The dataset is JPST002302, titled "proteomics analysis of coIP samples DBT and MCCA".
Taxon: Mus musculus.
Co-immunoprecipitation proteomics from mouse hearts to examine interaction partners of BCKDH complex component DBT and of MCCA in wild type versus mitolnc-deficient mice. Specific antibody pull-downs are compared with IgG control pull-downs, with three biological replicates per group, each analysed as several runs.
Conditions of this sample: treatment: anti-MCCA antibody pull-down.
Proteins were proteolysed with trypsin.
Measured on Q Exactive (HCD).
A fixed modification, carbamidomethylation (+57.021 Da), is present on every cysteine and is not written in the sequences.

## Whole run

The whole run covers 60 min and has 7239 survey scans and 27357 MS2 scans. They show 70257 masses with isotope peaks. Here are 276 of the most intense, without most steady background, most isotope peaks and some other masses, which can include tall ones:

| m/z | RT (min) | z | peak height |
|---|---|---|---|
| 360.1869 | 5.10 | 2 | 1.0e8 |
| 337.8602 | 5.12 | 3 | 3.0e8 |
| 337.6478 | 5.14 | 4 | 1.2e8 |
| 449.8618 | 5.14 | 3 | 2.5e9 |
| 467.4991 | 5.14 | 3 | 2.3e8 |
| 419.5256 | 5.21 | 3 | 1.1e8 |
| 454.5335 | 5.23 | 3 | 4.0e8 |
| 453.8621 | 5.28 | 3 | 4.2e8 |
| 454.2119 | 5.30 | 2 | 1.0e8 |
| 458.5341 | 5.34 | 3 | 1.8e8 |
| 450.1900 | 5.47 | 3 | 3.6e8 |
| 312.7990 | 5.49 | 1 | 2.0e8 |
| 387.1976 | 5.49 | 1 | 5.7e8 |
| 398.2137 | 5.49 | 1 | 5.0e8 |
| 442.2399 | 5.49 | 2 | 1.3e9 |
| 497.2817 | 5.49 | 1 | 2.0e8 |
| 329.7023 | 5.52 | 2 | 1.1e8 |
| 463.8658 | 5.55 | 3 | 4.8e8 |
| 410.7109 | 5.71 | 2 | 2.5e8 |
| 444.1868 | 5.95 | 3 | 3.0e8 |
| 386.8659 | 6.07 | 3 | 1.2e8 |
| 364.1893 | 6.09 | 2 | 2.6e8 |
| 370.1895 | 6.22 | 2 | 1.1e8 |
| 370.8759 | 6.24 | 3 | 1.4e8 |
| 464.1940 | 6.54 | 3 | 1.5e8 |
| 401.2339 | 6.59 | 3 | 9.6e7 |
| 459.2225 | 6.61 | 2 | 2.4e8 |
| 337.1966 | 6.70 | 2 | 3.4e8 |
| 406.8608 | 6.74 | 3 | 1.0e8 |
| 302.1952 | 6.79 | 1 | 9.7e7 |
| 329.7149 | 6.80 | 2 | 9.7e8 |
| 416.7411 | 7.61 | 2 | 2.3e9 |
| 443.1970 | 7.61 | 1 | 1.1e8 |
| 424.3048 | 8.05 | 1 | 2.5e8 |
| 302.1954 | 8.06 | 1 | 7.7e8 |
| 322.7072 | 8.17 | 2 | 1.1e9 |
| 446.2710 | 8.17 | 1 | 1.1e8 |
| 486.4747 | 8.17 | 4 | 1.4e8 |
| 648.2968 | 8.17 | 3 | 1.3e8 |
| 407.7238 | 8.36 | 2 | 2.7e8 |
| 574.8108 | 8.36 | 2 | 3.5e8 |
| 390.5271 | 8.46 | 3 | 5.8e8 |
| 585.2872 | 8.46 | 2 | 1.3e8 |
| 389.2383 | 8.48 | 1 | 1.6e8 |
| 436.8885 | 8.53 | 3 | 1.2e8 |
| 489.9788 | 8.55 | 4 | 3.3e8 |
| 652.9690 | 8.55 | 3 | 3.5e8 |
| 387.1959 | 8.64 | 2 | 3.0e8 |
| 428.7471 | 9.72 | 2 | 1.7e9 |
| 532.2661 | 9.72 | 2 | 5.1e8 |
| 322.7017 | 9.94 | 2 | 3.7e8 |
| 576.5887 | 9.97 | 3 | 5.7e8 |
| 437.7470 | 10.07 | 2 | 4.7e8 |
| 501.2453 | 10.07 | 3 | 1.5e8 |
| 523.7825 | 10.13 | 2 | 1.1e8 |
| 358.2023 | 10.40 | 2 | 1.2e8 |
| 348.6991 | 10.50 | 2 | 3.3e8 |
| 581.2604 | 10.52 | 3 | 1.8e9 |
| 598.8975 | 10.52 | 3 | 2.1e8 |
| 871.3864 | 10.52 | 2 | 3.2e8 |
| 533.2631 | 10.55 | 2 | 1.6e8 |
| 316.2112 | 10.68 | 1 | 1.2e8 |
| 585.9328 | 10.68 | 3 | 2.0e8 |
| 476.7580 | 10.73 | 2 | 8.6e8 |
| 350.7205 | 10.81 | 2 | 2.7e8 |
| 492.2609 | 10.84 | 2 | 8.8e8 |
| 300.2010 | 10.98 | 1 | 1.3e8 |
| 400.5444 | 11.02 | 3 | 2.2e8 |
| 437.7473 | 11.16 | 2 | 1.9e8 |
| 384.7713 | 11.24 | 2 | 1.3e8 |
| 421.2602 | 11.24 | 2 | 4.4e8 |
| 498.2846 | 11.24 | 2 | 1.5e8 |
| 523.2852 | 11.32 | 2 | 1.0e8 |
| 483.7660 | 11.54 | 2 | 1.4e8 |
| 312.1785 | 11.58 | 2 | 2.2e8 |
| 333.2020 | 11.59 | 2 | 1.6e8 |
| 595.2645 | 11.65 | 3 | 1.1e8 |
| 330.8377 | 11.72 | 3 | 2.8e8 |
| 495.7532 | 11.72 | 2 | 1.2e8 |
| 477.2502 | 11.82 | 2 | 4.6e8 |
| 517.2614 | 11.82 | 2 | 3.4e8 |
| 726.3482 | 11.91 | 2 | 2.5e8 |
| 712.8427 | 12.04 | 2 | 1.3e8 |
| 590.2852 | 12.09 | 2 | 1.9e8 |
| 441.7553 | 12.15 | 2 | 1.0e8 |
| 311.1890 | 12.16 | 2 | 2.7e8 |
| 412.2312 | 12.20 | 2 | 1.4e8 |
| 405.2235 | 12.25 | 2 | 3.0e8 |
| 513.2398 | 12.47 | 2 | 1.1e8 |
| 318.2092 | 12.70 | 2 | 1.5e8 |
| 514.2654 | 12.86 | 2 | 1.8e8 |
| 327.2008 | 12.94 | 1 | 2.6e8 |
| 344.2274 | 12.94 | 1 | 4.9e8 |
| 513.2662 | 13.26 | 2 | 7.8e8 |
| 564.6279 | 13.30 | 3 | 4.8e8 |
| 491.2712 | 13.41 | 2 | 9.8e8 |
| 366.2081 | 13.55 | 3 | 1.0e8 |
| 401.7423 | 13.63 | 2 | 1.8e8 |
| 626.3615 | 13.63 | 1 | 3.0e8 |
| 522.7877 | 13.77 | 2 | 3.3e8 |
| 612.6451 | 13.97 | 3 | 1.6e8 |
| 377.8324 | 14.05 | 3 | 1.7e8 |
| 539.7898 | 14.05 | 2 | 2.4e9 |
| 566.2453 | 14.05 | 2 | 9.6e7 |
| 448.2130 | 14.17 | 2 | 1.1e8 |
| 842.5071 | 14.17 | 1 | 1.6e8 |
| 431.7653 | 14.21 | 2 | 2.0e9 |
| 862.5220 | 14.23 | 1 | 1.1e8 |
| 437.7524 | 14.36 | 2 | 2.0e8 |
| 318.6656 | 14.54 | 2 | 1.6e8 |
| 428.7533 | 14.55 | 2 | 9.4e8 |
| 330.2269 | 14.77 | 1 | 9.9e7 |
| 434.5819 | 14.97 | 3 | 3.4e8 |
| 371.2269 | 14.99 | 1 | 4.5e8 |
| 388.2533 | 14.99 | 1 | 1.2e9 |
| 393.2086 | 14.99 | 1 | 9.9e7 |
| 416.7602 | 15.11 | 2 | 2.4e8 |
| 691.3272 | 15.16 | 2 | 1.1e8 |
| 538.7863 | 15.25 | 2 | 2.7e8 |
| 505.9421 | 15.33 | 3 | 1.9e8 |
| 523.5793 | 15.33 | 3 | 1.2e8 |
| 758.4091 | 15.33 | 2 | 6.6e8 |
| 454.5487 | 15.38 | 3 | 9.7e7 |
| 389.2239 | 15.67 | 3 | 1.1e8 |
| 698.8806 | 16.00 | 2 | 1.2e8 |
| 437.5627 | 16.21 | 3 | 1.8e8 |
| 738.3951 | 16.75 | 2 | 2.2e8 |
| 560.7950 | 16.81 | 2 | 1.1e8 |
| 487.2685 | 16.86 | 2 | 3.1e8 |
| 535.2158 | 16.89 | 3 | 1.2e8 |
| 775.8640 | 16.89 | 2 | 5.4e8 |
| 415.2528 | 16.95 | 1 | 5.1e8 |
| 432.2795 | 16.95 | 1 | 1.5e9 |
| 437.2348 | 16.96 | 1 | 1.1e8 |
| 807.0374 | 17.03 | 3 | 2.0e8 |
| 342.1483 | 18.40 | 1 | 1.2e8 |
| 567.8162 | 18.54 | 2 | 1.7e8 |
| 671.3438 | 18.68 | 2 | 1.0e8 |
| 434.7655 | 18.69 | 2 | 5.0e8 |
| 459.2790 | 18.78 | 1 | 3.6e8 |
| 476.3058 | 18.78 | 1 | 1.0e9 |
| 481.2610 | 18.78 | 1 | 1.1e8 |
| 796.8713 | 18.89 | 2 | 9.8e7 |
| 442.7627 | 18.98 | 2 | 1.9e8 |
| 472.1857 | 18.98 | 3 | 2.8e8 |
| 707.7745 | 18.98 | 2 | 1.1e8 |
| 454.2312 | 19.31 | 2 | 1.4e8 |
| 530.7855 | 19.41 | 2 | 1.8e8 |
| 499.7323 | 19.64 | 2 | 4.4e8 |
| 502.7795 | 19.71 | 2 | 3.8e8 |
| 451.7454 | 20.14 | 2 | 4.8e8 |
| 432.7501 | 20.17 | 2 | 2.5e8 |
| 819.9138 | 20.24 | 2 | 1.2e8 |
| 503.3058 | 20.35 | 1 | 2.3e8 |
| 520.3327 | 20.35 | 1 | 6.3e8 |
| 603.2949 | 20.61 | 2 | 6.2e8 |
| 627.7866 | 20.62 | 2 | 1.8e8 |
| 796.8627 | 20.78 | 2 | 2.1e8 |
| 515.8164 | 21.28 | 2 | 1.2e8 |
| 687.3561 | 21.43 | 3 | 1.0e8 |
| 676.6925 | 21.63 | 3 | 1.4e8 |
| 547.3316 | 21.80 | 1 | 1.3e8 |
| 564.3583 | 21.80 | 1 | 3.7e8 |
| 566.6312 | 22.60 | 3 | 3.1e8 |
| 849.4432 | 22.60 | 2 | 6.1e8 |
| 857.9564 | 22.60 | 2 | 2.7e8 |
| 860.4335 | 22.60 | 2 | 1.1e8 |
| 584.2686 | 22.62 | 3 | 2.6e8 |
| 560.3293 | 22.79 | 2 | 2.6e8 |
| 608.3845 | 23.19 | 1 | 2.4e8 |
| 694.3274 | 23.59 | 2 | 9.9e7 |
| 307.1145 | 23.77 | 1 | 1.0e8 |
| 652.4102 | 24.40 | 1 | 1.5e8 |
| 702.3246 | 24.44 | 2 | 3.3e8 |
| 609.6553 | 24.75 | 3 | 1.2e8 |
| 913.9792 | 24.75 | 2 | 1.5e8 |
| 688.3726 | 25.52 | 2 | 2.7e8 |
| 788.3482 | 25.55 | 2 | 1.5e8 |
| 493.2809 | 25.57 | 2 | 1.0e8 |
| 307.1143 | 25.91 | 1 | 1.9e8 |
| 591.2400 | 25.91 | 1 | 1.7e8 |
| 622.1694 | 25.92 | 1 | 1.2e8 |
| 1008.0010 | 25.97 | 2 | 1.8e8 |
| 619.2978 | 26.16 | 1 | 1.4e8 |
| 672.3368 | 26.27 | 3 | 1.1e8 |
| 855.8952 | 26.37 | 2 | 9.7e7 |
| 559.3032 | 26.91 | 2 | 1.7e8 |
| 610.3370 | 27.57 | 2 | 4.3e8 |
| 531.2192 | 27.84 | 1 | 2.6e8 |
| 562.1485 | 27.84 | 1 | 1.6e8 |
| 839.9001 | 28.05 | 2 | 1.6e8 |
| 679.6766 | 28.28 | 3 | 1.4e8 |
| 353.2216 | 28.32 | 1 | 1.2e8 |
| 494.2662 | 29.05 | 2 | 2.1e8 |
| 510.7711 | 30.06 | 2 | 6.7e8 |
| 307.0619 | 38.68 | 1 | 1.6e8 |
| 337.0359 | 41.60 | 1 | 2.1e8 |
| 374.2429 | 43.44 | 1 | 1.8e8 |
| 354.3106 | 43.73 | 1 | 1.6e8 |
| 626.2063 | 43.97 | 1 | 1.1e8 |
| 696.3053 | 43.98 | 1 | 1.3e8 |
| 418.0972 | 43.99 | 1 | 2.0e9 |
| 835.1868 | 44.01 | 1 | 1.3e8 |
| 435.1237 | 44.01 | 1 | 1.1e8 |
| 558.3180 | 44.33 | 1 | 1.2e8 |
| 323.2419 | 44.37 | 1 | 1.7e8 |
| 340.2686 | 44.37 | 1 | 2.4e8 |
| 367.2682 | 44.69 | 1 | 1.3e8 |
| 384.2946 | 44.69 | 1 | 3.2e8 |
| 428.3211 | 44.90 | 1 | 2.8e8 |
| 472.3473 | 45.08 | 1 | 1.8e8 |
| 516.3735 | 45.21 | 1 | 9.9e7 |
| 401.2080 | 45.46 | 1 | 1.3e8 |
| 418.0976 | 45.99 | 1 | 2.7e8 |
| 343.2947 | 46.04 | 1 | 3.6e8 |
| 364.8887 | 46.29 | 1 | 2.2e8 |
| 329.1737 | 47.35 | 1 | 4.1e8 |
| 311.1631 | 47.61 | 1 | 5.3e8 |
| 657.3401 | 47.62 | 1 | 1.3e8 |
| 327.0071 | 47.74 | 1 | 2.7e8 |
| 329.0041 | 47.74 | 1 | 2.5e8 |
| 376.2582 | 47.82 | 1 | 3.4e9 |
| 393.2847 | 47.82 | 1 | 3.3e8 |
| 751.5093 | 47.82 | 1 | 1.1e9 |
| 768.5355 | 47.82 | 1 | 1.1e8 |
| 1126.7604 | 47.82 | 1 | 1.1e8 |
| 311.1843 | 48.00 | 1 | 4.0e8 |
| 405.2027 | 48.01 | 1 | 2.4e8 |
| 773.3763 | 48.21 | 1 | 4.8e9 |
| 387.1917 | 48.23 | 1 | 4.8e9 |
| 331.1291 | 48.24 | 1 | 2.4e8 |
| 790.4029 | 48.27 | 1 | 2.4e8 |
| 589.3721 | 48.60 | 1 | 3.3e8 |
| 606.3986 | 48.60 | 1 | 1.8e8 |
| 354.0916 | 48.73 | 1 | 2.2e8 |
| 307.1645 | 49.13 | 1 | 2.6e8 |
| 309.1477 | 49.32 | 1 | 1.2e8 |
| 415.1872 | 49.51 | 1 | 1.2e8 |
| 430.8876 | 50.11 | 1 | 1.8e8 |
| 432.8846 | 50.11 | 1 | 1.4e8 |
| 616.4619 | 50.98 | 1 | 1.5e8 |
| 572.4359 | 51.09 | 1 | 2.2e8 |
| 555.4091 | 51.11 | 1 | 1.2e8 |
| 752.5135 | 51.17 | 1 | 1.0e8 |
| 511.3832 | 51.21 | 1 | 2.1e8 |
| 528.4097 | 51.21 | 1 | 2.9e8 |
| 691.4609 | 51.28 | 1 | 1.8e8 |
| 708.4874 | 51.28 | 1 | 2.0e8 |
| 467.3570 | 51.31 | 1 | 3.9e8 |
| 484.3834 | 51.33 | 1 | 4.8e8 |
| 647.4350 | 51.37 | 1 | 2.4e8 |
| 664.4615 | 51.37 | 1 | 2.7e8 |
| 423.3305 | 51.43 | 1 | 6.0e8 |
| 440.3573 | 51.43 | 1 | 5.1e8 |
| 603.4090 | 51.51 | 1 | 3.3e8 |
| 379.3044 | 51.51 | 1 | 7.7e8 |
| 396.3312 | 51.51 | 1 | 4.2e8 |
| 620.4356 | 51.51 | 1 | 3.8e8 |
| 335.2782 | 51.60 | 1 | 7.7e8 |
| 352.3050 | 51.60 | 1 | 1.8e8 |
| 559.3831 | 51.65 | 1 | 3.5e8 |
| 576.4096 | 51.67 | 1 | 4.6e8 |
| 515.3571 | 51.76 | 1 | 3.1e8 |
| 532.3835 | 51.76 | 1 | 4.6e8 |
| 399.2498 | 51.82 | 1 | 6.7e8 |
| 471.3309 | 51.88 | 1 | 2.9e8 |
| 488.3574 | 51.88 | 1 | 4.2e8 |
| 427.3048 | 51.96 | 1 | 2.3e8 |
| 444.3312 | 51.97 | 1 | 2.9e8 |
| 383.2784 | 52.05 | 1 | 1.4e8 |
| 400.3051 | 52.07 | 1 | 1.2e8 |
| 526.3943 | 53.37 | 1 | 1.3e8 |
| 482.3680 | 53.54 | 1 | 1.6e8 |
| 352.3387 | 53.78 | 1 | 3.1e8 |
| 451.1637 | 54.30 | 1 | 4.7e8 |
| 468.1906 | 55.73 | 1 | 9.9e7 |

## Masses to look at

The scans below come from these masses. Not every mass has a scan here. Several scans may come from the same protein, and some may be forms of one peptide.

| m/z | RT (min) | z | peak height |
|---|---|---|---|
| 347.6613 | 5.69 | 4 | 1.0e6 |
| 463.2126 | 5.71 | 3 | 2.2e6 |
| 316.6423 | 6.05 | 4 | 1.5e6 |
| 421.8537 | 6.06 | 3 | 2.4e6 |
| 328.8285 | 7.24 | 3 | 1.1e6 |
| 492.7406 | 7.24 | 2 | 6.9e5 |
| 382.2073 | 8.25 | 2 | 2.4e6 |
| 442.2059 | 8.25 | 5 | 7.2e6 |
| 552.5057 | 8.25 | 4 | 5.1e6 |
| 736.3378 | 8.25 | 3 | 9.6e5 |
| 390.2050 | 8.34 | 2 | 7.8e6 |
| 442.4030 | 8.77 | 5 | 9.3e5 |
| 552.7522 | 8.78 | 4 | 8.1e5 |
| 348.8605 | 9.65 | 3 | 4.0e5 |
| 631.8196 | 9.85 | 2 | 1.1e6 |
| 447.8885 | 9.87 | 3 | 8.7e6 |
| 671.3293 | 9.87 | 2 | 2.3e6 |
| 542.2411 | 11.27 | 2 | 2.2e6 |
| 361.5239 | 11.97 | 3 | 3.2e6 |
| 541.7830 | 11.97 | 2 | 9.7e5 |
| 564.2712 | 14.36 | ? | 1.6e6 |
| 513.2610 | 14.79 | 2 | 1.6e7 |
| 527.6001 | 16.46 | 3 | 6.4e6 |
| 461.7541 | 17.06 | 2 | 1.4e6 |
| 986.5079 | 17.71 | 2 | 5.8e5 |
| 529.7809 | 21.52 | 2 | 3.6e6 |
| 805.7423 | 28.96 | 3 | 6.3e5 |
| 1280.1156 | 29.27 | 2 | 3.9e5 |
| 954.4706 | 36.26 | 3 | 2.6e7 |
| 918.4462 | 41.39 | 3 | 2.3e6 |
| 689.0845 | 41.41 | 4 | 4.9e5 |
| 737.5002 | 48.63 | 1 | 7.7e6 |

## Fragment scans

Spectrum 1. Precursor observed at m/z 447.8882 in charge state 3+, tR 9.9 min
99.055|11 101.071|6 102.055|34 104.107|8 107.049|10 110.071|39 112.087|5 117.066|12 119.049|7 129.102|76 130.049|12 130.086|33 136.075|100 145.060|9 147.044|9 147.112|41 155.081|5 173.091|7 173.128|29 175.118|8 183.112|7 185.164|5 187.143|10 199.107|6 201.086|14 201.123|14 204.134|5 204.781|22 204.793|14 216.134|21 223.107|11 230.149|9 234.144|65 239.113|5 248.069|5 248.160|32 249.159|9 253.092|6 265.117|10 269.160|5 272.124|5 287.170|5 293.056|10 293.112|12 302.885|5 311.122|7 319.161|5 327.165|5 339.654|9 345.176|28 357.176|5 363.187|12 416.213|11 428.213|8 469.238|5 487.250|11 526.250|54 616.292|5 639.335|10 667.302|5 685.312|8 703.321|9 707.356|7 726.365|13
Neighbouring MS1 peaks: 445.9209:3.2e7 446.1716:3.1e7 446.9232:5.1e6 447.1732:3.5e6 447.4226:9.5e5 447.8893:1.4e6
Marked peaks: 147.11 y1; 234.14 y2; 363.19 y3; 526.25 y4; 639.34 y5; 726.37 y6; 216.13 b2; 287.17 b3; 416.21 b4; 487.25 b5; 616.29 b6; 703.32 b7; 129.10 y1-H2O; 130.09 y1-NH3; 345.18 y3-H2O; 173.09 y3-H2O++; 199.11 b2-NH3; 269.16 b3-H2O; 469.24 b5-H2O; 685.31 b7-H2O; 173.13 internal-SL-CO; 183.11 internal-SL-H2O; 201.09 internal-AE; 201.12 internal-SL; 265.12 internal-YQ(deam)-CO; 272.12 internal-AEA; 293.11 internal-YQ(deam); 102.06 immonium E; 136.08 immonium Y
Rank 1: SKAEAESLYQ(deam)SK
ID confidence: 99%
Source protein: Keratin, type II cytoskeletal 1 (KRT1, P04264, Homo sapiens) (or a close relative), a common contaminant

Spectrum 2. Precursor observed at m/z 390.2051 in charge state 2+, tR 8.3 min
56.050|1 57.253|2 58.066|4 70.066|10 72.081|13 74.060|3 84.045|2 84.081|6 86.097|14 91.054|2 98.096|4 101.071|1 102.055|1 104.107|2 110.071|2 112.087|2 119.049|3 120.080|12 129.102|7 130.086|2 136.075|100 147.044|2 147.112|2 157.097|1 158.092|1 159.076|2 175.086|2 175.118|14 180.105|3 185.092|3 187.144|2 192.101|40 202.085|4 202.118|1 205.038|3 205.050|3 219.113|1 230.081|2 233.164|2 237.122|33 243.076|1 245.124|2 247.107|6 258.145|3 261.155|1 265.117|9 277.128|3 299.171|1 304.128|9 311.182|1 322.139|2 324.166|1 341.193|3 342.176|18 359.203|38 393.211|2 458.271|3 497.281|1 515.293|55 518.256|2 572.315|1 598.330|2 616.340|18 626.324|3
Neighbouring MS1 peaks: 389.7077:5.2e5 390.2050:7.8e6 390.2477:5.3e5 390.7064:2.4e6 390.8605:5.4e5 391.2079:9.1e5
Marked peaks: 175.12 y1; 359.20 y3; 458.27 y4; 515.29 y5; 616.34 y6; 265.12 b2; 322.14 b3; 158.09 y1-NH3; 341.19 y3-H2O; 342.18 y3-NH3; 598.33 y6-H2O; 247.11 b2-H2O; 304.13 b3-H2O; 237.12 a2; 129.10 internal-GV-CO; 157.10 internal-GV; 159.08 internal-TG; 185.09 internal-AP(ox); 258.15 internal-TGV; 70.07 immonium P; 72.08 immonium V; 74.06 immonium T; 112.09 immonium R-NH3; 136.08 immonium Y
Rank 1: YTGVAP(ox)R
ID confidence: 70%
Source protein: A disintegrin and metalloproteinase with thrombospondin motifs 4 (Adamts4, Q8BNJ2), if the peptide is right

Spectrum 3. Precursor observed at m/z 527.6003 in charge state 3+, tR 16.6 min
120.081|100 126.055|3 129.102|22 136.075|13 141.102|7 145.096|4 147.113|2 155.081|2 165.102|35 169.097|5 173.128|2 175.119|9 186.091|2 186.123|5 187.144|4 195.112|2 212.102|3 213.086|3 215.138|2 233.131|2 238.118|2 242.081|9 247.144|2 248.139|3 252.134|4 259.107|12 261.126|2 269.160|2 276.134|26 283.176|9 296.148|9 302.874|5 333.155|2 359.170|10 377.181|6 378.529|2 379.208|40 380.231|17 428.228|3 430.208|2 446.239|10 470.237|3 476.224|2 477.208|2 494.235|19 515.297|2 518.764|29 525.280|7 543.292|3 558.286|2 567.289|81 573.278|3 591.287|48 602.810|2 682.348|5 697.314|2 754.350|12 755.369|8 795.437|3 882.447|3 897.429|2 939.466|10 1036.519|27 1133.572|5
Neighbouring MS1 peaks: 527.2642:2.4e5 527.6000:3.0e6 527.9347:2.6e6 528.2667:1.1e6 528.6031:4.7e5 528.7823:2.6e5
Marked peaks: 175.12 y1; 379.21 y3; 494.24 y4; 591.29 y5; 296.15 y5++; 754.35 y6; 882.45 y7; 939.47 y8; 470.24 y8++; 1036.52 y9; 518.76 y9++; 1133.57 y10; 567.29 y10++; 602.81 y11++; 276.13 b2; 377.18 b3; 476.22 y4-H2O; 477.21 y4-NH3; 259.11 b2-NH3; 359.17 b3-H2O; 430.21 b4-H2O; 248.14 a2; 141.10 internal-AP-CO; 155.08 internal-PG; 169.10 internal-AP; 186.12 internal-GK; 195.11 internal-PP; 213.09 internal-PN(deam); 252.13 internal-PPG; 283.18 internal-PGK; 380.23 internal-PPGK; 446.24 internal-PGKY; 543.29 internal-PPGKY; 120.08 immonium F; 136.08 immonium Y
Rank 1: FQTAPPGKYPN(deam)GFR
ID confidence: 99%
Source protein: Mitochondrial carnitine/acylcarnitine carrier protein (Slc25a20, Q9Z2Z6)

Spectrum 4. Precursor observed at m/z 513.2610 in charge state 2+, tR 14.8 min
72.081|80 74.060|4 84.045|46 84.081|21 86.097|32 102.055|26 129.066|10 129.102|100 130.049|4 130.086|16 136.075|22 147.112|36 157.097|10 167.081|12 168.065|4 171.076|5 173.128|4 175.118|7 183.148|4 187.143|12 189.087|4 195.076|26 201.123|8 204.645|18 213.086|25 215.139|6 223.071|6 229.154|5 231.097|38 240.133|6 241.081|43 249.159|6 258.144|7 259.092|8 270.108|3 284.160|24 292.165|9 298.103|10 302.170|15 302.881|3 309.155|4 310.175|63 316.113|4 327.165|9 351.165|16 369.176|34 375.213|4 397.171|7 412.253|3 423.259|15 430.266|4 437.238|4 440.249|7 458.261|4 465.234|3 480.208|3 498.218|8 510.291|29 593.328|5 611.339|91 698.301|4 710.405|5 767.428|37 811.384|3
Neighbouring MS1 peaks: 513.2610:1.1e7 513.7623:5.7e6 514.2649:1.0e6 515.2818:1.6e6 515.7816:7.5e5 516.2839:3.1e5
Marked peaks: 147.11 y1; 310.18 y2; 423.26 y3; 510.29 y4; 611.34 y5; 710.41 y6; 767.43 y7; 259.09 b2; 316.11 b3; 129.10 y1-H2O; 130.09 y1-NH3; 292.17 y2-H2O; 593.33 y5-H2O; 375.21 y7-H2O++; 241.08 b2-H2O; 298.10 b3-H2O; 397.17 b4-H2O; 498.22 b5-H2O; 102.06 a1; 231.10 a2; 157.10 internal-GV; 171.08 internal-TS-H2O; 173.13 internal-VT-CO; 189.09 internal-TS; 201.12 internal-VT; 240.13 internal-GVT-H2O; 258.14 internal-GVT; 284.16 internal-TSL-H2O; 302.17 internal-TSL; 465.23 internal-TSLY; 72.08 immonium V; 74.06 immonium T; 84.05 immonium E-H2O; 84.08 immonium K-NH3; 86.10 immonium L/I; 136.08 immonium Y
Rank 1: EEGVTSLYK
ID confidence: 99%
Source protein: Mitochondrial carnitine/acylcarnitine carrier protein (Slc25a20, Q9Z2Z6)

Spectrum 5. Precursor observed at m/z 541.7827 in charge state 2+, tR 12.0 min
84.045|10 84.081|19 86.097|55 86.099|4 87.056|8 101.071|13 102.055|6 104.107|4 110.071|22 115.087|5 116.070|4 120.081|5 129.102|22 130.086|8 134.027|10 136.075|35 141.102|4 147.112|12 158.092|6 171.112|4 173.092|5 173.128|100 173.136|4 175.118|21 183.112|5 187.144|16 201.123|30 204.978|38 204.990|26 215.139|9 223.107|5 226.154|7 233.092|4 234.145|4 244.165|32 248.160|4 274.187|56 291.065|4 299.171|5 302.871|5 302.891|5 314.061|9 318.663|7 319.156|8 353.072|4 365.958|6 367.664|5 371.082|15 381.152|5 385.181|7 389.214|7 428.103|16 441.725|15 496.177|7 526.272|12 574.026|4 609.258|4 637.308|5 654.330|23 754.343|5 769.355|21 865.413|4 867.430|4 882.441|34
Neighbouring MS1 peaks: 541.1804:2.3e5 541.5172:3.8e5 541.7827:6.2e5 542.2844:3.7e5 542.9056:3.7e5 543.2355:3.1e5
Marked peaks: 175.12 y1; 274.19 y2; 389.21 y3; 526.27 y4; 654.33 y5; 769.36 y6; 385.18 y6++; 882.44 y7; 441.73 y7++; 201.12 b2; 158.09 y1-NH3; 637.31 y5-NH3; 318.66 y5-H2O++; 319.16 y5-NH3++; 865.41 y7-NH3; 183.11 b2-H2O; 173.13 a2; 381.15 internal-DQH; 496.18 internal-DQHD; 84.05 immonium Q-NH3; 86.10 immonium L/I; 101.07 immonium Q; 110.07 immonium H
Rank 1: SILDQHDVR
ID confidence: 99%
Source protein: Prostamide/prostaglandin F synthase (Prxl2b, Q9DB60)

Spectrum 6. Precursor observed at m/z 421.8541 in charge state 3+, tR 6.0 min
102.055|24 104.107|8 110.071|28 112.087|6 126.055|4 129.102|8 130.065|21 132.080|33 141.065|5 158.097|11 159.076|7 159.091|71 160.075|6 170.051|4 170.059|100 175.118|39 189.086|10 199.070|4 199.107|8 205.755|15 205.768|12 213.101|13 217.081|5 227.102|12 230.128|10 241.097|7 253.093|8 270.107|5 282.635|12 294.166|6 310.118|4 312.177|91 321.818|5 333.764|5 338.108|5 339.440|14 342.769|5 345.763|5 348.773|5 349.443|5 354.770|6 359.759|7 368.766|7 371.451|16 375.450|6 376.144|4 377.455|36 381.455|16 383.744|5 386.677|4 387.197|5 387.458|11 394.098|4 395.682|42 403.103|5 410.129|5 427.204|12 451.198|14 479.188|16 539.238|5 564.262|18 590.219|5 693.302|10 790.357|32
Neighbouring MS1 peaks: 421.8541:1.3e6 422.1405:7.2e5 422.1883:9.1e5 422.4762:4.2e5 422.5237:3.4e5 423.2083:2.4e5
Marked peaks: 175.12 y1; 312.18 y2; 427.20 y3; 564.26 y4; 282.64 y4++; 693.30 y5; 790.36 y6; 395.68 y6++; 539.24 y9++; 294.17 y2-H2O; 386.68 y6-H2O++; 451.20 y7-H2O++; 230.13 a2; 141.07 internal-AS-H2O; 159.08 internal-AS; 189.09 internal-SE-CO; 199.07 internal-SE-H2O; 199.11 internal-EP-CO; 217.08 internal-SE; 227.10 internal-EP; 253.09 internal-HD; 479.19 internal-PEHD; 102.06 immonium E; 110.07 immonium H; 112.09 immonium R-NH3; 159.09 immonium W
Rank 1: WASEPEHDHR
ID confidence: 99%
Source protein: Cytochrome c1, heme protein, mitochondrial (Cyc1, Q9D0M3)

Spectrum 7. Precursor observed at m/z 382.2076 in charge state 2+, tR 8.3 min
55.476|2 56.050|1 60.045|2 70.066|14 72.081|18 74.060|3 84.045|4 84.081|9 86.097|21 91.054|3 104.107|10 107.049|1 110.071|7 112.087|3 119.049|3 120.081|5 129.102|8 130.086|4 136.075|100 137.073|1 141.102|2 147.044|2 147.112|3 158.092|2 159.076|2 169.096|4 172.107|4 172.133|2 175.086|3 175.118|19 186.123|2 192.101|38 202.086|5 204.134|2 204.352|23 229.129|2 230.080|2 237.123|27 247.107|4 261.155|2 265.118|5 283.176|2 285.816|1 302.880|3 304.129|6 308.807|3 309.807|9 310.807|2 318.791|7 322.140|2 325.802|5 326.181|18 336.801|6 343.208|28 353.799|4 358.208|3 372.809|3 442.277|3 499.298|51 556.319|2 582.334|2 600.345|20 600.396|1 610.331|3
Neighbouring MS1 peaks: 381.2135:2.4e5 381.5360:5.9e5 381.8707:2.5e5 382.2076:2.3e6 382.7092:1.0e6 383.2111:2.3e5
Marked peaks: 175.12 y1; 343.21 y3; 442.28 y4; 499.30 y5; 600.35 y6; 265.12 b2; 322.14 b3; 158.09 y1-NH3; 326.18 y3-NH3; 582.33 y6-H2O; 247.11 b2-H2O; 304.13 b3-H2O; 237.12 a2; 141.10 internal-AP-CO; 159.08 internal-TG; 169.10 internal-AP; 70.07 immonium P; 72.08 immonium V; 74.06 immonium T; 112.09 immonium R-NH3; 136.08 immonium Y
Rank 1: YTGVAPR
ID confidence: 98%
Source protein: A disintegrin and metalloproteinase with thrombospondin motifs 4 (Adamts4, Q8BNJ2)

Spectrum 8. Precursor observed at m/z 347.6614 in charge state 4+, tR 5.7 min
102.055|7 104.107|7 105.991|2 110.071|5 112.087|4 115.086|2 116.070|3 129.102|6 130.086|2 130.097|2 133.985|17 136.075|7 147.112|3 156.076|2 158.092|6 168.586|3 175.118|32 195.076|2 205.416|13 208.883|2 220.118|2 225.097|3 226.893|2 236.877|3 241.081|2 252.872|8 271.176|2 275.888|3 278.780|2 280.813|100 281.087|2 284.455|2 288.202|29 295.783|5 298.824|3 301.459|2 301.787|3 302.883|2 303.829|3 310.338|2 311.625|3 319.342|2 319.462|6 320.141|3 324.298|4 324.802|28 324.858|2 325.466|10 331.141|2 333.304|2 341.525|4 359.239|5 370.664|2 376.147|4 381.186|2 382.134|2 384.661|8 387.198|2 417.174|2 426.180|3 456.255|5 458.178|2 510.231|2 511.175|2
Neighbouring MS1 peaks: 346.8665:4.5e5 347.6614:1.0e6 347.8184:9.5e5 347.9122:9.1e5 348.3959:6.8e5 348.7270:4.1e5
Marked peaks: 175.12 y1; 288.20 y2; 359.24 y3; 381.19 b3; 510.23 b4; 320.14 b5++; 384.66 b6++; 458.18 b7++; 158.09 y1-NH3; 271.18 y2-NH3; 456.26 y4-NH3; 311.63 b5-NH3++; 376.15 b6-NH3++; 382.13 internal-N(deam)HE; 511.18 internal-N(deam)HEE; 102.06 immonium E; 110.07 immonium H; 112.09 immonium R-NH3
Rank 1: KN(deam)HEEEM(ox)NALR
ID confidence: 98%
Source protein: Keratin, type I cytoskeletal 14 (KRT14, P02533, Homo sapiens) (or a close relative), a common contaminant

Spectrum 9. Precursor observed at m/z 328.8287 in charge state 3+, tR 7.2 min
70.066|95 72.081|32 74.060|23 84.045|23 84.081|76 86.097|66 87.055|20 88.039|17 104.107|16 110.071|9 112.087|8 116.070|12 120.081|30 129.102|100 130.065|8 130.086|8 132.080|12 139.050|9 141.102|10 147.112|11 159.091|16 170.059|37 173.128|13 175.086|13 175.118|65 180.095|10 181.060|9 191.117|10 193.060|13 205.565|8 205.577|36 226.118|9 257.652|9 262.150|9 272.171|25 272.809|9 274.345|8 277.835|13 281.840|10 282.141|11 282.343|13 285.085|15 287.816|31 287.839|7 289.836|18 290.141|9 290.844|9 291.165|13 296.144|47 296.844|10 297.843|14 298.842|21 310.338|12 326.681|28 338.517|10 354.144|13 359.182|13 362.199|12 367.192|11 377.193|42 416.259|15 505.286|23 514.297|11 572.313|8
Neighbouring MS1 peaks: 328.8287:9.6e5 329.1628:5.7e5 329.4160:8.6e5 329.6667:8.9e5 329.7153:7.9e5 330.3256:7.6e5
Marked peaks: 175.12 y1; 377.19 y2; 505.29 y3; 326.68 y4++; 362.20 y5++; 359.18 y2-H2O; 87.06 a1; 84.08 immonium K-NH3; 112.09 immonium R-NH3; 120.08 immonium F; 159.09 immonium W
Rank 1: NM(ox)AFKW(ox)R
ID confidence: 75%
Source protein: Cytochrome b-c1 complex subunit Rieske, mitochondrial (Uqcrfs1, Q9CR68), if the peptide is right

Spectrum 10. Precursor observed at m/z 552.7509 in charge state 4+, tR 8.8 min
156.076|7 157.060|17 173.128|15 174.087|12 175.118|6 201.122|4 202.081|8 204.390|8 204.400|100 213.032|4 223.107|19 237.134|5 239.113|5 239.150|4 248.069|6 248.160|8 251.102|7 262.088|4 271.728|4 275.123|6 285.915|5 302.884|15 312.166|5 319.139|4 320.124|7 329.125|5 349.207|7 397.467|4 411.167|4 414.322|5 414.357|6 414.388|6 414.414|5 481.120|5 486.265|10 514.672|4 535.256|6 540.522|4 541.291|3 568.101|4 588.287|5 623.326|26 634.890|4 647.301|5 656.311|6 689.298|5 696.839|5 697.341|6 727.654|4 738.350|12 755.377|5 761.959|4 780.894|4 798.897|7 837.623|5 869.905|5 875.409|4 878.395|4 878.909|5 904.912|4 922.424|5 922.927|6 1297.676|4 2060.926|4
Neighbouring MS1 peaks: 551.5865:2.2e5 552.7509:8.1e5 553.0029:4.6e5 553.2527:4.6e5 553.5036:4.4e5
Marked peaks: 248.16 y2; 349.21 y3; 486.27 y4; 623.33 y5; 312.17 y5++; 738.35 y6; 875.41 y7; 656.31 y11++; 755.38 y13++; 798.90 y14++; 878.91 y15++; 922.42 y16++; 202.08 b2; 647.30 y11-H2O++; 696.84 y12-H2O++; 869.91 y15-H2O++; 174.09 a2; 697.34 y12-H2O++ M+1; 922.93 y16++ M+1
Rank 1: NSYSCSVVHEGLHN(deam)HHTTK
ID confidence: 99%
Source protein: Immunoglobulin heavy constant gamma 2A (Ighg2a, P01865) (or a close relative)

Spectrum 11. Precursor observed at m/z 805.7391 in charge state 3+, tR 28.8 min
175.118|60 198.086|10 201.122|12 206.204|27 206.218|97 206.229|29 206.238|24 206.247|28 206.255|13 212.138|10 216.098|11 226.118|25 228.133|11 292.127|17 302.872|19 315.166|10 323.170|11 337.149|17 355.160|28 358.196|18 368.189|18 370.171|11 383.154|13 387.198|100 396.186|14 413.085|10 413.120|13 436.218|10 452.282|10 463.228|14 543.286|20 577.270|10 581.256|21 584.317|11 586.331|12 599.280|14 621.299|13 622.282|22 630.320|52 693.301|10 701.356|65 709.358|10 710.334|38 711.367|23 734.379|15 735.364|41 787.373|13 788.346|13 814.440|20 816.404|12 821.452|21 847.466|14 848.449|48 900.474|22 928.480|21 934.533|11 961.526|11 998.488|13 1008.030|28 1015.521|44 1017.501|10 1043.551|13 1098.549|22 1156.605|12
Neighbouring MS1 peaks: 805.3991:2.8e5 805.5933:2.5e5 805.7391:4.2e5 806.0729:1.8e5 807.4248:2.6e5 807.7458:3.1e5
Marked peaks: nothing assigned
Rank 1: none found

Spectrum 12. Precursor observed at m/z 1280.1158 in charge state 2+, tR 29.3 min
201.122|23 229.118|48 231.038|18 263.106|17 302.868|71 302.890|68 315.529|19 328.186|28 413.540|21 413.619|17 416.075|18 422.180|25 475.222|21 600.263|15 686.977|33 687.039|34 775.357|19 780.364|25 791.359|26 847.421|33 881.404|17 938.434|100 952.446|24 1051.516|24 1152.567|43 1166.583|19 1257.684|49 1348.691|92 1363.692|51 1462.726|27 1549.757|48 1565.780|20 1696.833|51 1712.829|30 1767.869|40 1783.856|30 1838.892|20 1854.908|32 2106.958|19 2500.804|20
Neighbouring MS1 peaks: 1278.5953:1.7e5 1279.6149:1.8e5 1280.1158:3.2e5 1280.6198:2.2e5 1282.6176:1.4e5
Marked peaks: 1767.87 y17; 229.12 b2; 328.19 b3; 475.22 b4; 791.36 b7; 201.12 a2
Rank 1: DIVM(ox)TQSPSSLSVSAGEKVTMSCK with an M+1 precursor
ID confidence: 60%
Source protein: Immunoglobulin kappa variable 8-28 (Igkv8-28, A0A0G2JE47), if the peptide is right

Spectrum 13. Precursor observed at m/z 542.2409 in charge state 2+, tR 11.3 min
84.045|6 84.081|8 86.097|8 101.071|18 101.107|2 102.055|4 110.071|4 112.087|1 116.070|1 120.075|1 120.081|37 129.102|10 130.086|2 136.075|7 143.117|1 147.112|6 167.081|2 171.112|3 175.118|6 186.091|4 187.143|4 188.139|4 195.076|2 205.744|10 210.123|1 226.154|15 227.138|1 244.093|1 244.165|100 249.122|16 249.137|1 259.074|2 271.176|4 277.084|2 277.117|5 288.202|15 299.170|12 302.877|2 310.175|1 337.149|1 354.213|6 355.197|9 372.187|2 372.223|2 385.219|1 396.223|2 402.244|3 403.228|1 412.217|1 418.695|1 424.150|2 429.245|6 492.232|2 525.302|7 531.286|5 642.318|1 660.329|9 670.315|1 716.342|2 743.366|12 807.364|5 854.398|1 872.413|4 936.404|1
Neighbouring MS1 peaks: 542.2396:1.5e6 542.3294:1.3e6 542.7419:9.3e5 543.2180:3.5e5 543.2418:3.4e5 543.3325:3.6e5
Marked peaks: 175.12 y1; 288.20 y2; 403.23 y3; 531.29 y4; 660.33 y5; 807.36 y6; 936.40 y7; 277.12 b2; 424.15 b3; 271.18 y2-NH3; 385.22 y3-H2O; 642.32 y5-H2O; 743.37 y6-CH4SO; 872.41 y7-CH4SO; 249.12 a2; 84.05 immonium E-H2O; 86.10 immonium L/I; 101.07 immonium Q; 102.06 immonium E; 112.09 immonium R-NH3; 120.08 immonium F
Rank 1: FEM(ox)EQN(deam)LR
ID confidence: 50%
Alternatives: FEM(ox)EQ(deam)NLR [45%]
The site of the modification is ambiguous.
Source protein: Keratin, type I cytoskeletal 9 (KRT9, P35527, Homo sapiens) (or a close relative), a common contaminant

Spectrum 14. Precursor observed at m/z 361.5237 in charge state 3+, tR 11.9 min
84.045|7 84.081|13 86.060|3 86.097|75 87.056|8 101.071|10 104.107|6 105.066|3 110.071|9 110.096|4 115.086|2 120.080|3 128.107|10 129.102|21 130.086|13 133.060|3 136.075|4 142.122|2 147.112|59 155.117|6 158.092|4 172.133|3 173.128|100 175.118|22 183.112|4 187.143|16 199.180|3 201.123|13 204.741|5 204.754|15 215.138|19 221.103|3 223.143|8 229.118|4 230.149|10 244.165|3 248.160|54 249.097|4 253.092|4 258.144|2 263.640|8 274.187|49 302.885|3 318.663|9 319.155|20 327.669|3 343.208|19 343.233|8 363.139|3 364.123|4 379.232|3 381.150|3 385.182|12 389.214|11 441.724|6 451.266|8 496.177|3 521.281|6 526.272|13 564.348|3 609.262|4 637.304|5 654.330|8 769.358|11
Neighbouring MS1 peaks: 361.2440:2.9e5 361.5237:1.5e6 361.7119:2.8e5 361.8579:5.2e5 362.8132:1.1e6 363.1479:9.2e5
The same neutral mass as scan 5, in a different charge state and at about the same time. Shared peaks include scan 5's y1, y2, y3, y4, y5, y6, y6++ and y7++.
Marked peaks: 175.12 y1; 274.19 y2; 389.21 y3; 526.27 y4; 263.64 y4++; 654.33 y5; 327.67 y5++; 769.36 y6; 385.18 y6++; 441.72 y7++; 201.12 b2; 158.09 y1-NH3; 637.30 y5-NH3; 318.66 y5-H2O++; 319.16 y5-NH3++; 183.11 b2-H2O; 173.13 a2; 229.12 internal-LD; 253.09 internal-HD; 381.15 internal-DQH; 496.18 internal-DQHD; 84.05 immonium Q-NH3; 86.10 immonium L/I; 101.07 immonium Q; 110.07 immonium H
Rank 1: SILDQHDVR
ID confidence: 99%
Source protein: Prostamide/prostaglandin F synthase (Prxl2b, Q9DB60)

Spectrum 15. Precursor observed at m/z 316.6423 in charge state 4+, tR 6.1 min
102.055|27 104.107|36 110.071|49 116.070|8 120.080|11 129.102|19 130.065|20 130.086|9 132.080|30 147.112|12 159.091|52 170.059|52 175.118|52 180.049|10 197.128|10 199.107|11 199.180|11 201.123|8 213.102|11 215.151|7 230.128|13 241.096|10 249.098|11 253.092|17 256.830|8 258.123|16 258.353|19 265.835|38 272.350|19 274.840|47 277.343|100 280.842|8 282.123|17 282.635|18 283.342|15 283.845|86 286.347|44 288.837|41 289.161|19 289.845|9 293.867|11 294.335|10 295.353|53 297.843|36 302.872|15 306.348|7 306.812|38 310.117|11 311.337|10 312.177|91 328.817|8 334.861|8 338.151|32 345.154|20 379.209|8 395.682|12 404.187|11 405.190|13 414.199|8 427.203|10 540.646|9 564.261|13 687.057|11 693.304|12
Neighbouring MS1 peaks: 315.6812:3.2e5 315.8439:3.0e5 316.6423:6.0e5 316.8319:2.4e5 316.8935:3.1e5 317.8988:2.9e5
The same neutral mass as scan 6, at another charge and at about the same time. Shared peaks include scan 6's y1, y2, y3, y4, y4++, y5 and y6++.
Marked peaks: 175.12 y1; 312.18 y2; 427.20 y3; 564.26 y4; 282.64 y4++; 693.30 y5; 395.68 y6++; 258.12 b2; 345.15 b3; 338.15 y5-H2O++; 230.13 a2; 102.06 immonium E; 110.07 immonium H; 159.09 immonium W
Rank 1: WASEPEHDHR
ID confidence: 99%
Source protein: Cytochrome c1, heme protein, mitochondrial (Cyc1, Q9D0M3)

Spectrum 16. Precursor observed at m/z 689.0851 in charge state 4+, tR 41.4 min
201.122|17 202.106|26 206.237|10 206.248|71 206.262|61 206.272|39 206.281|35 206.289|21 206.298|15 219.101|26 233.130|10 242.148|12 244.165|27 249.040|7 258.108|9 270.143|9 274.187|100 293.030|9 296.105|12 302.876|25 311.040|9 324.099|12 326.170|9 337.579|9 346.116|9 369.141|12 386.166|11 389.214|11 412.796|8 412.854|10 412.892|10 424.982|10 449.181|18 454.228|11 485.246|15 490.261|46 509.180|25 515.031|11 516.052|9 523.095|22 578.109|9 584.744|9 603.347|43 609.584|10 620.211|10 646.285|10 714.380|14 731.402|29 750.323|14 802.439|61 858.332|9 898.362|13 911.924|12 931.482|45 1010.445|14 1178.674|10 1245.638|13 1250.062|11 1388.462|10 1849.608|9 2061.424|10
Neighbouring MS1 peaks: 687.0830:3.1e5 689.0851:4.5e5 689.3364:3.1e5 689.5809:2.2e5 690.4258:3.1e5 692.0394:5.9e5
Marked peaks: 274.19 y2; 389.21 y3; 490.26 y4; 603.35 y5; 731.40 y6; 802.44 y7; 931.48 y8; 1245.64 y11; 324.10 b2; 509.18 b4; 750.32 b6; 1010.45 b8; 714.38 y6-NH3; 296.11 a2; 346.12 internal-CGQ; 386.17 internal-QEQ
Rank 1: YCGQLQM(ox)IQEQISNLEAQITDVR
ID confidence: 99%
Source protein: Keratin, type I cytoskeletal 9 (KRT9, P35527, Homo sapiens) (or a close relative), a common contaminant

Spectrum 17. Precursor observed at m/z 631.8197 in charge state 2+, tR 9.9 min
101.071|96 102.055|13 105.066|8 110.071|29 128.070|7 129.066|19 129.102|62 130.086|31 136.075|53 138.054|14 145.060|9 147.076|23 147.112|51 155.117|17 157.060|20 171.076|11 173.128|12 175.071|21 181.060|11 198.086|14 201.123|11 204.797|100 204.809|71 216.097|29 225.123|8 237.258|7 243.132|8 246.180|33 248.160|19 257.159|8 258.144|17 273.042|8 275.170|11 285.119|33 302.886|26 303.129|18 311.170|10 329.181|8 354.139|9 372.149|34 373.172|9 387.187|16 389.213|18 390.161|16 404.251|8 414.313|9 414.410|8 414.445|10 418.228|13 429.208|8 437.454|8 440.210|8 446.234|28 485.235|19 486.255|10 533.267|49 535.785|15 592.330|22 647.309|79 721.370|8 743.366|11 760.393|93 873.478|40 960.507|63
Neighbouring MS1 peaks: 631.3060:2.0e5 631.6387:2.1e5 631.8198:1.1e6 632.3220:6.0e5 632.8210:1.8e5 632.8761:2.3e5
Marked peaks: 147.11 y1; 275.17 y2; 389.21 y3; 446.23 y4; 533.27 y5; 647.31 y6; 760.39 y7; 873.48 y8; 960.51 y9; 175.07 b2; 303.13 b3; 390.16 b4; 129.10 y1-H2O; 130.09 y1-NH3; 257.16 y2-H2O; 258.14 y2-NH3; 429.21 y4-NH3; 743.37 y7-NH3; 535.79 y10-H2O++; 157.06 b2-H2O; 285.12 b3-H2O; 372.15 b4-H2O; 485.24 b5-H2O; 147.08 a2; 145.06 internal-SG; 173.13 internal-SL-CO; 198.09 internal-SQ-H2O; 201.12 internal-SL; 216.10 internal-SQ; 311.17 internal-QSL-H2O; 329.18 internal-QSL; 101.07 immonium Q
Rank 1: SSQSLLNSGNQK
ID confidence: 99%
Source protein: Immunoglobulin kappa variable 8-28 (Igkv8-28, A0A0G2JE47)

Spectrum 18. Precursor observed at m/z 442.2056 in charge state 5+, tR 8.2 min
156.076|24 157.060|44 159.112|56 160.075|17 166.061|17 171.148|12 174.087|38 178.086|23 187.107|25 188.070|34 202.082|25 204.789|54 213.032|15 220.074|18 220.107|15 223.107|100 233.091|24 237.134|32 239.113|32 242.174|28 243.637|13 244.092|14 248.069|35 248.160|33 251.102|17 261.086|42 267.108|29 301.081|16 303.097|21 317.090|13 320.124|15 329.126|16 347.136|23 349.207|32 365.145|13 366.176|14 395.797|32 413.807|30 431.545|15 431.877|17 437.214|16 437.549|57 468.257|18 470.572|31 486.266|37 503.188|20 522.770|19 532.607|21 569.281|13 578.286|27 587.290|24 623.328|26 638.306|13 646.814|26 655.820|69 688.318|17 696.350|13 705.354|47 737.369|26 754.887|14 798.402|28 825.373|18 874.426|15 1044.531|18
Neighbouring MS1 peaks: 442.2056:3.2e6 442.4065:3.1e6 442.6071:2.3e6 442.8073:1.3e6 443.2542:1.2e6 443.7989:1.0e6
Compared with scan 10, the neutral mass is about 0.98 Da lighter. The peaks in common include scan 10's b2, y2, y3, y4 and y5. Moved by the same mass, divided by the ion's charge: scan 10's y6 to 737.37, y7 to 874.43, y11++ to 655.82, y13++ to 754.89, y14++ to 798.40.
Marked peaks: 248.16 y2; 349.21 y3; 486.27 y4; 243.64 y4++; 623.33 y5; 737.37 y6; 874.43 y7; 1044.53 y9; 522.77 y9++; 587.29 y10++; 655.82 y11++; 437.55 y11+++; 705.35 y12++; 470.57 y12+++; 754.89 y13++; 798.40 y14++; 532.61 y14+++; 202.08 b2; 365.15 b3; 468.26 y4-H2O; 578.29 y10-H2O++; 646.81 y11-H2O++; 696.35 y12-H2O++; 347.14 b3-H2O; 174.09 a2; 159.11 internal-SV-CO; 187.11 internal-SV; 220.07 internal-SC-CO; 223.11 internal-SY-CO; 233.09 internal-SY-H2O; 237.13 internal-VH; 239.11 internal-HT; 248.07 internal-SC; 251.10 internal-SY; 267.11 internal-HE; 366.18 internal-VHE; 437.21 internal-HEGL
Rank 1: NSYSCSVVHEGLHNHHTTK
ID confidence: 99%
Source protein: Immunoglobulin heavy constant gamma 2A (Ighg2a, P01865) (or a close relative)

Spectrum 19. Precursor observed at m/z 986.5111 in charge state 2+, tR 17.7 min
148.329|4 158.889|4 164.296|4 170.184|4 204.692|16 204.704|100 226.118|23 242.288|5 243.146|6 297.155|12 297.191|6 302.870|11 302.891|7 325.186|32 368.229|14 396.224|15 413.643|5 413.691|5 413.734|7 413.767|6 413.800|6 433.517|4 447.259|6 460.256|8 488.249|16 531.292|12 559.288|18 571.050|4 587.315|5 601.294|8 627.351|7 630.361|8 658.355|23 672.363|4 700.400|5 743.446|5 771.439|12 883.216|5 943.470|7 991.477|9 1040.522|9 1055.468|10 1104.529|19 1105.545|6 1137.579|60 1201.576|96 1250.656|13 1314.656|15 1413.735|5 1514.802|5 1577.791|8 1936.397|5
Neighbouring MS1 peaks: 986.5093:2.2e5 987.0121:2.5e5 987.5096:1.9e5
Marked peaks: 991.48 y8; 1104.53 y9; 1201.58 y10; 601.29 y10++; 1314.66 y11; 1413.74 y12; 297.16 b3; 396.22 b4; 559.29 b5; 658.36 b6; 771.44 b7; 368.23 a4; 531.29 a5; 630.36 a6; 743.45 a7; 325.19 internal-PQV; 488.25 internal-PQVY; 587.32 internal-PQVYV; 700.40 internal-PQVYVL
Rank 1: APQVYVLPP(ox)PEEEMTKK
ID confidence: 25%
Alternatives: APQVYVLPPPEEEM(ox)TKK [10%]
The site of the modification is ambiguous.
Source protein: Immunoglobulin heavy constant gamma 2A (Ighg2a, P01865) (or a close relative), if the peptide is right

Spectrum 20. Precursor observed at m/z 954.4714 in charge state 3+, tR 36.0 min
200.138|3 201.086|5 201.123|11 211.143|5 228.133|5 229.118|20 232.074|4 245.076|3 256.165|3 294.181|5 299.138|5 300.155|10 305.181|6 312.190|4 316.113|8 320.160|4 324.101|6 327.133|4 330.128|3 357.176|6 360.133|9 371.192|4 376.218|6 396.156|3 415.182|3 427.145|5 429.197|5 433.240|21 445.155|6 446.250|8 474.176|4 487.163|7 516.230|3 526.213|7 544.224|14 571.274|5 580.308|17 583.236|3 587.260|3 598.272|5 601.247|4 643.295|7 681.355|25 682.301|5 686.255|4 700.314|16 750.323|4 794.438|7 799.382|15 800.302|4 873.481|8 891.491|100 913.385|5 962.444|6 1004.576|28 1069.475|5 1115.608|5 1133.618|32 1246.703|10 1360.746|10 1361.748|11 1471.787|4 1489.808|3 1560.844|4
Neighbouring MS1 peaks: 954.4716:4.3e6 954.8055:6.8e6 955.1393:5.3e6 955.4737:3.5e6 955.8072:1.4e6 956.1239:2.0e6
Marked peaks: nothing assigned
Rank 1: unassigned

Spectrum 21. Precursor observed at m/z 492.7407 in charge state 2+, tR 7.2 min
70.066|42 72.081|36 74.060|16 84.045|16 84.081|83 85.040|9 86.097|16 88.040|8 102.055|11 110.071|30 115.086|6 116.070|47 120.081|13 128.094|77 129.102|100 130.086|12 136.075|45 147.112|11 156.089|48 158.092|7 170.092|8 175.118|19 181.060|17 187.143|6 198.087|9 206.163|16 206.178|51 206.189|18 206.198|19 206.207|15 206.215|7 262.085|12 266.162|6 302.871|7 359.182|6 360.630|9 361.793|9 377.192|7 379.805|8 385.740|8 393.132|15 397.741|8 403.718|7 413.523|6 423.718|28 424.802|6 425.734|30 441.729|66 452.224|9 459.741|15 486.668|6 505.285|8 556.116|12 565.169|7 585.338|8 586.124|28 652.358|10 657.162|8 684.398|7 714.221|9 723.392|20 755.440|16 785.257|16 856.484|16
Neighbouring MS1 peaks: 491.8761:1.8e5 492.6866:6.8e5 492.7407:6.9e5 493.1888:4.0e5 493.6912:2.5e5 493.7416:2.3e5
Marked peaks: 175.12 y1; 377.19 y2; 505.29 y3; 652.36 y4; 723.39 y5; 262.09 b2; 158.09 y1-NH3; 359.18 y2-H2O; 198.09 b2-CH4SO; 84.08 immonium K-NH3; 120.08 immonium F
Rank 1: NM(ox)AFKW(ox)R
ID confidence: 40%
Source protein: Cytochrome b-c1 complex subunit Rieske, mitochondrial (Uqcrfs1, Q9CR68), if the peptide is right

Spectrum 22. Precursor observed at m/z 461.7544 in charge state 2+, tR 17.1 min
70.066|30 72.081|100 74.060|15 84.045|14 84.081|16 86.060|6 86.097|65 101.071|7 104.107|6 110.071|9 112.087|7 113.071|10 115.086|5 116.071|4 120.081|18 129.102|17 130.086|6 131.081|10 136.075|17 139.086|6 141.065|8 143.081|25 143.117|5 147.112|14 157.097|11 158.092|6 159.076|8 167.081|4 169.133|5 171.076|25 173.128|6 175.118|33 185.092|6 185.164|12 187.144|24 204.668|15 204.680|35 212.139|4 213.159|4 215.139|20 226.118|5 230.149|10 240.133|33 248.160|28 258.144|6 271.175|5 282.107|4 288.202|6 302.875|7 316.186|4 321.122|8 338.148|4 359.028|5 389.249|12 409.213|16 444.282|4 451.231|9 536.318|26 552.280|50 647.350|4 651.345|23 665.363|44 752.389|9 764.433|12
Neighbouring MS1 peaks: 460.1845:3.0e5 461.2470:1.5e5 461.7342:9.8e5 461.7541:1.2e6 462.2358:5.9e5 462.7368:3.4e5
Marked peaks: 175.12 y1; 338.15 y2; 451.23 y3; 552.28 y4; 665.36 y5; 764.43 y6; 159.08 b2; 258.14 b3; 158.09 y1-NH3; 321.12 y2-NH3; 647.35 y5-H2O; 141.07 b2-H2O; 240.13 b3-H2O; 131.08 a2; 230.15 a3; 185.16 internal-VL-CO; 187.14 internal-LT-CO; 213.16 internal-VL; 215.14 internal-LT; 72.08 immonium V; 74.06 immonium T; 86.10 immonium L/I; 112.09 immonium R-NH3
Rank 1: GTVLTLM(diox)R
ID confidence: 90%
Source protein: Mitochondrial carnitine/acylcarnitine carrier protein (Slc25a20, Q9Z2Z6)

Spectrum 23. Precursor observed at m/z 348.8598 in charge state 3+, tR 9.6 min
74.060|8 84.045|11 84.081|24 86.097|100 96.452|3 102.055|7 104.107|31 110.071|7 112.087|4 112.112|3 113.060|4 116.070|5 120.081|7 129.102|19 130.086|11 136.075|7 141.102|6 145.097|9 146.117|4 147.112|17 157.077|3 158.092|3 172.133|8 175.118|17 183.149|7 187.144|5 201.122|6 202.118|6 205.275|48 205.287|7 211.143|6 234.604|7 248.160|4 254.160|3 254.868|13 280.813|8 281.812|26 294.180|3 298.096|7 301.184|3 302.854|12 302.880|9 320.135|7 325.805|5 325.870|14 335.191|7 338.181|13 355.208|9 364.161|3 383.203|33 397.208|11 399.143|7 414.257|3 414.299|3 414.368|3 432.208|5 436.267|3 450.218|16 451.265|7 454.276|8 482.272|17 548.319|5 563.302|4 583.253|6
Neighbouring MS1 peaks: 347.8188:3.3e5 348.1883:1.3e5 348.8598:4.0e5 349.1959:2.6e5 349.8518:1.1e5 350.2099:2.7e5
Marked peaks: 147.11 y1; 74.06 y1++; 248.16 y2; 335.19 y3; 450.22 y4; 563.30 y5; 254.16 b2; 383.20 b3; 482.27 b4; 129.10 y1-H2O; 130.09 y1-NH3; 116.07 y2-NH3++; 432.21 y4-H2O; 355.21 a3; 454.28 a4; 84.05 immonium E-H2O; 84.08 immonium K-NH3; 86.10 immonium L/I; 102.06 immonium E; 112.09 immonium R-NH3
Rank 1: (+26)-RAEVLDSTK
ID confidence: 80%
Source protein: Cytochrome b-c1 complex subunit Rieske, mitochondrial (Uqcrfs1, Q9CR68), if the peptide is right

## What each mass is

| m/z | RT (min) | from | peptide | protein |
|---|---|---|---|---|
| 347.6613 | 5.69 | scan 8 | KN(deam)HEEEM(ox)NALR | KRT14 of Homo sapiens (or a close relative), a contaminant |
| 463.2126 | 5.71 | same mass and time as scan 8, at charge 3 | KN(deam)HEEEM(ox)NALR | KRT14 of Homo sapiens (or a close relative), a contaminant |
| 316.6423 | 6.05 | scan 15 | WASEPEHDHR | Cyc1 |
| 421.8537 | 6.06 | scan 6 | WASEPEHDHR | Cyc1 |
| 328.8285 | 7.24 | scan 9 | NM(ox)AFKW(ox)R (uncertain) | Uqcrfs1, if the peptide is right |
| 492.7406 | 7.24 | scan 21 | NM(ox)AFKW(ox)R (only a guess) | Uqcrfs1, if the peptide is right |
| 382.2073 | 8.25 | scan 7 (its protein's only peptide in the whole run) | YTGVAPR | Adamts4 (rests on one peptide) |
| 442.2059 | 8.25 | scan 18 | NSYSCSVVHEGLHNHHTTK | Ighg2a (or a close relative) |
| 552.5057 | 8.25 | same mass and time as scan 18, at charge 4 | NSYSCSVVHEGLHNHHTTK | Ighg2a (or a close relative) |
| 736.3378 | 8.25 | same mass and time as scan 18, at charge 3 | NSYSCSVVHEGLHNHHTTK | Ighg2a (or a close relative) |
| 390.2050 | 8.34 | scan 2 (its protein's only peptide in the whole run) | YTGVAP(ox)R (uncertain) | Adamts4, if the peptide is right (rests on one peptide) |
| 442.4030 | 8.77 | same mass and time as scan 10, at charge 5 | NSYSCSVVHEGLHN(deam)HHTTK | Ighg2a (or a close relative) |
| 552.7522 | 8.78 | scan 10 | NSYSCSVVHEGLHN(deam)HHTTK | Ighg2a (or a close relative) |
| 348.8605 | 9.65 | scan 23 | (+26)-RAEVLDSTK (uncertain) | Uqcrfs1, if the peptide is right |
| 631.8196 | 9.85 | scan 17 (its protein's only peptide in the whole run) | SSQSLLNSGNQK | Igkv8-28 (rests on one peptide) |
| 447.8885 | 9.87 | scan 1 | SKAEAESLYQ(deam)SK | KRT1 of Homo sapiens (or a close relative), a contaminant |
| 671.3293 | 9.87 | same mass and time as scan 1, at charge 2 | SKAEAESLYQ(deam)SK | KRT1 of Homo sapiens (or a close relative), a contaminant |
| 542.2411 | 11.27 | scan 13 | FEM(ox)EQN(deam)LR (site uncertain) | KRT9 of Homo sapiens (or a close relative), a contaminant |
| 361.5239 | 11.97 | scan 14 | SILDQHDVR | Prxl2b |
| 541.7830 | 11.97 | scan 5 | SILDQHDVR | Prxl2b |
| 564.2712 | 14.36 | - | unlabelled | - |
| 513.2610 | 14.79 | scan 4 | EEGVTSLYK | Slc25a20 |
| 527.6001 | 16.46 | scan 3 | FQTAPPGKYPN(deam)GFR | Slc25a20 |
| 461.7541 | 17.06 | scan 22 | GTVLTLM(diox)R | Slc25a20 |
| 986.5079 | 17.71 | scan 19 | APQVYVLPP(ox)PEEEMTKK (only a guess) | Ighg2a (or a close relative), if the peptide is right |
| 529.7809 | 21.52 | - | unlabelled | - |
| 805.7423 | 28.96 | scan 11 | unlabelled | - |
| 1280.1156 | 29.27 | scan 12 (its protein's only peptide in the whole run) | DIVM(ox)TQSPSSLSVSAGEKVTMSCK with an M+1 precursor (uncertain) | Igkv8-28, if the peptide is right (rests on one peptide) |
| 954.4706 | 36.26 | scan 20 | unlabelled | - |
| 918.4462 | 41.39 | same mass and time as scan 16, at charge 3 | YCGQLQM(ox)IQEQISNLEAQITDVR | KRT9 of Homo sapiens (or a close relative), a contaminant |
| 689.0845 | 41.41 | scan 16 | YCGQLQM(ox)IQEQISNLEAQITDVR | KRT9 of Homo sapiens (or a close relative), a contaminant |
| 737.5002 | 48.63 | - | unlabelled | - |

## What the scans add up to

- Scans 3, 4 and 22: 3 peptides of Mitochondrial carnitine/acylcarnitine carrier protein (Slc25a20, Q9Z2Z6). These scans cover residues 171-178, 237-250 and 259-267 of its 301 residues.
- Scans 13 and 16: 2 peptides of Keratin, type I cytoskeletal 9 (KRT9, P35527, Homo sapiens), a common contaminant. These scans cover residues 243-250 and 405-427 of its 623 residues.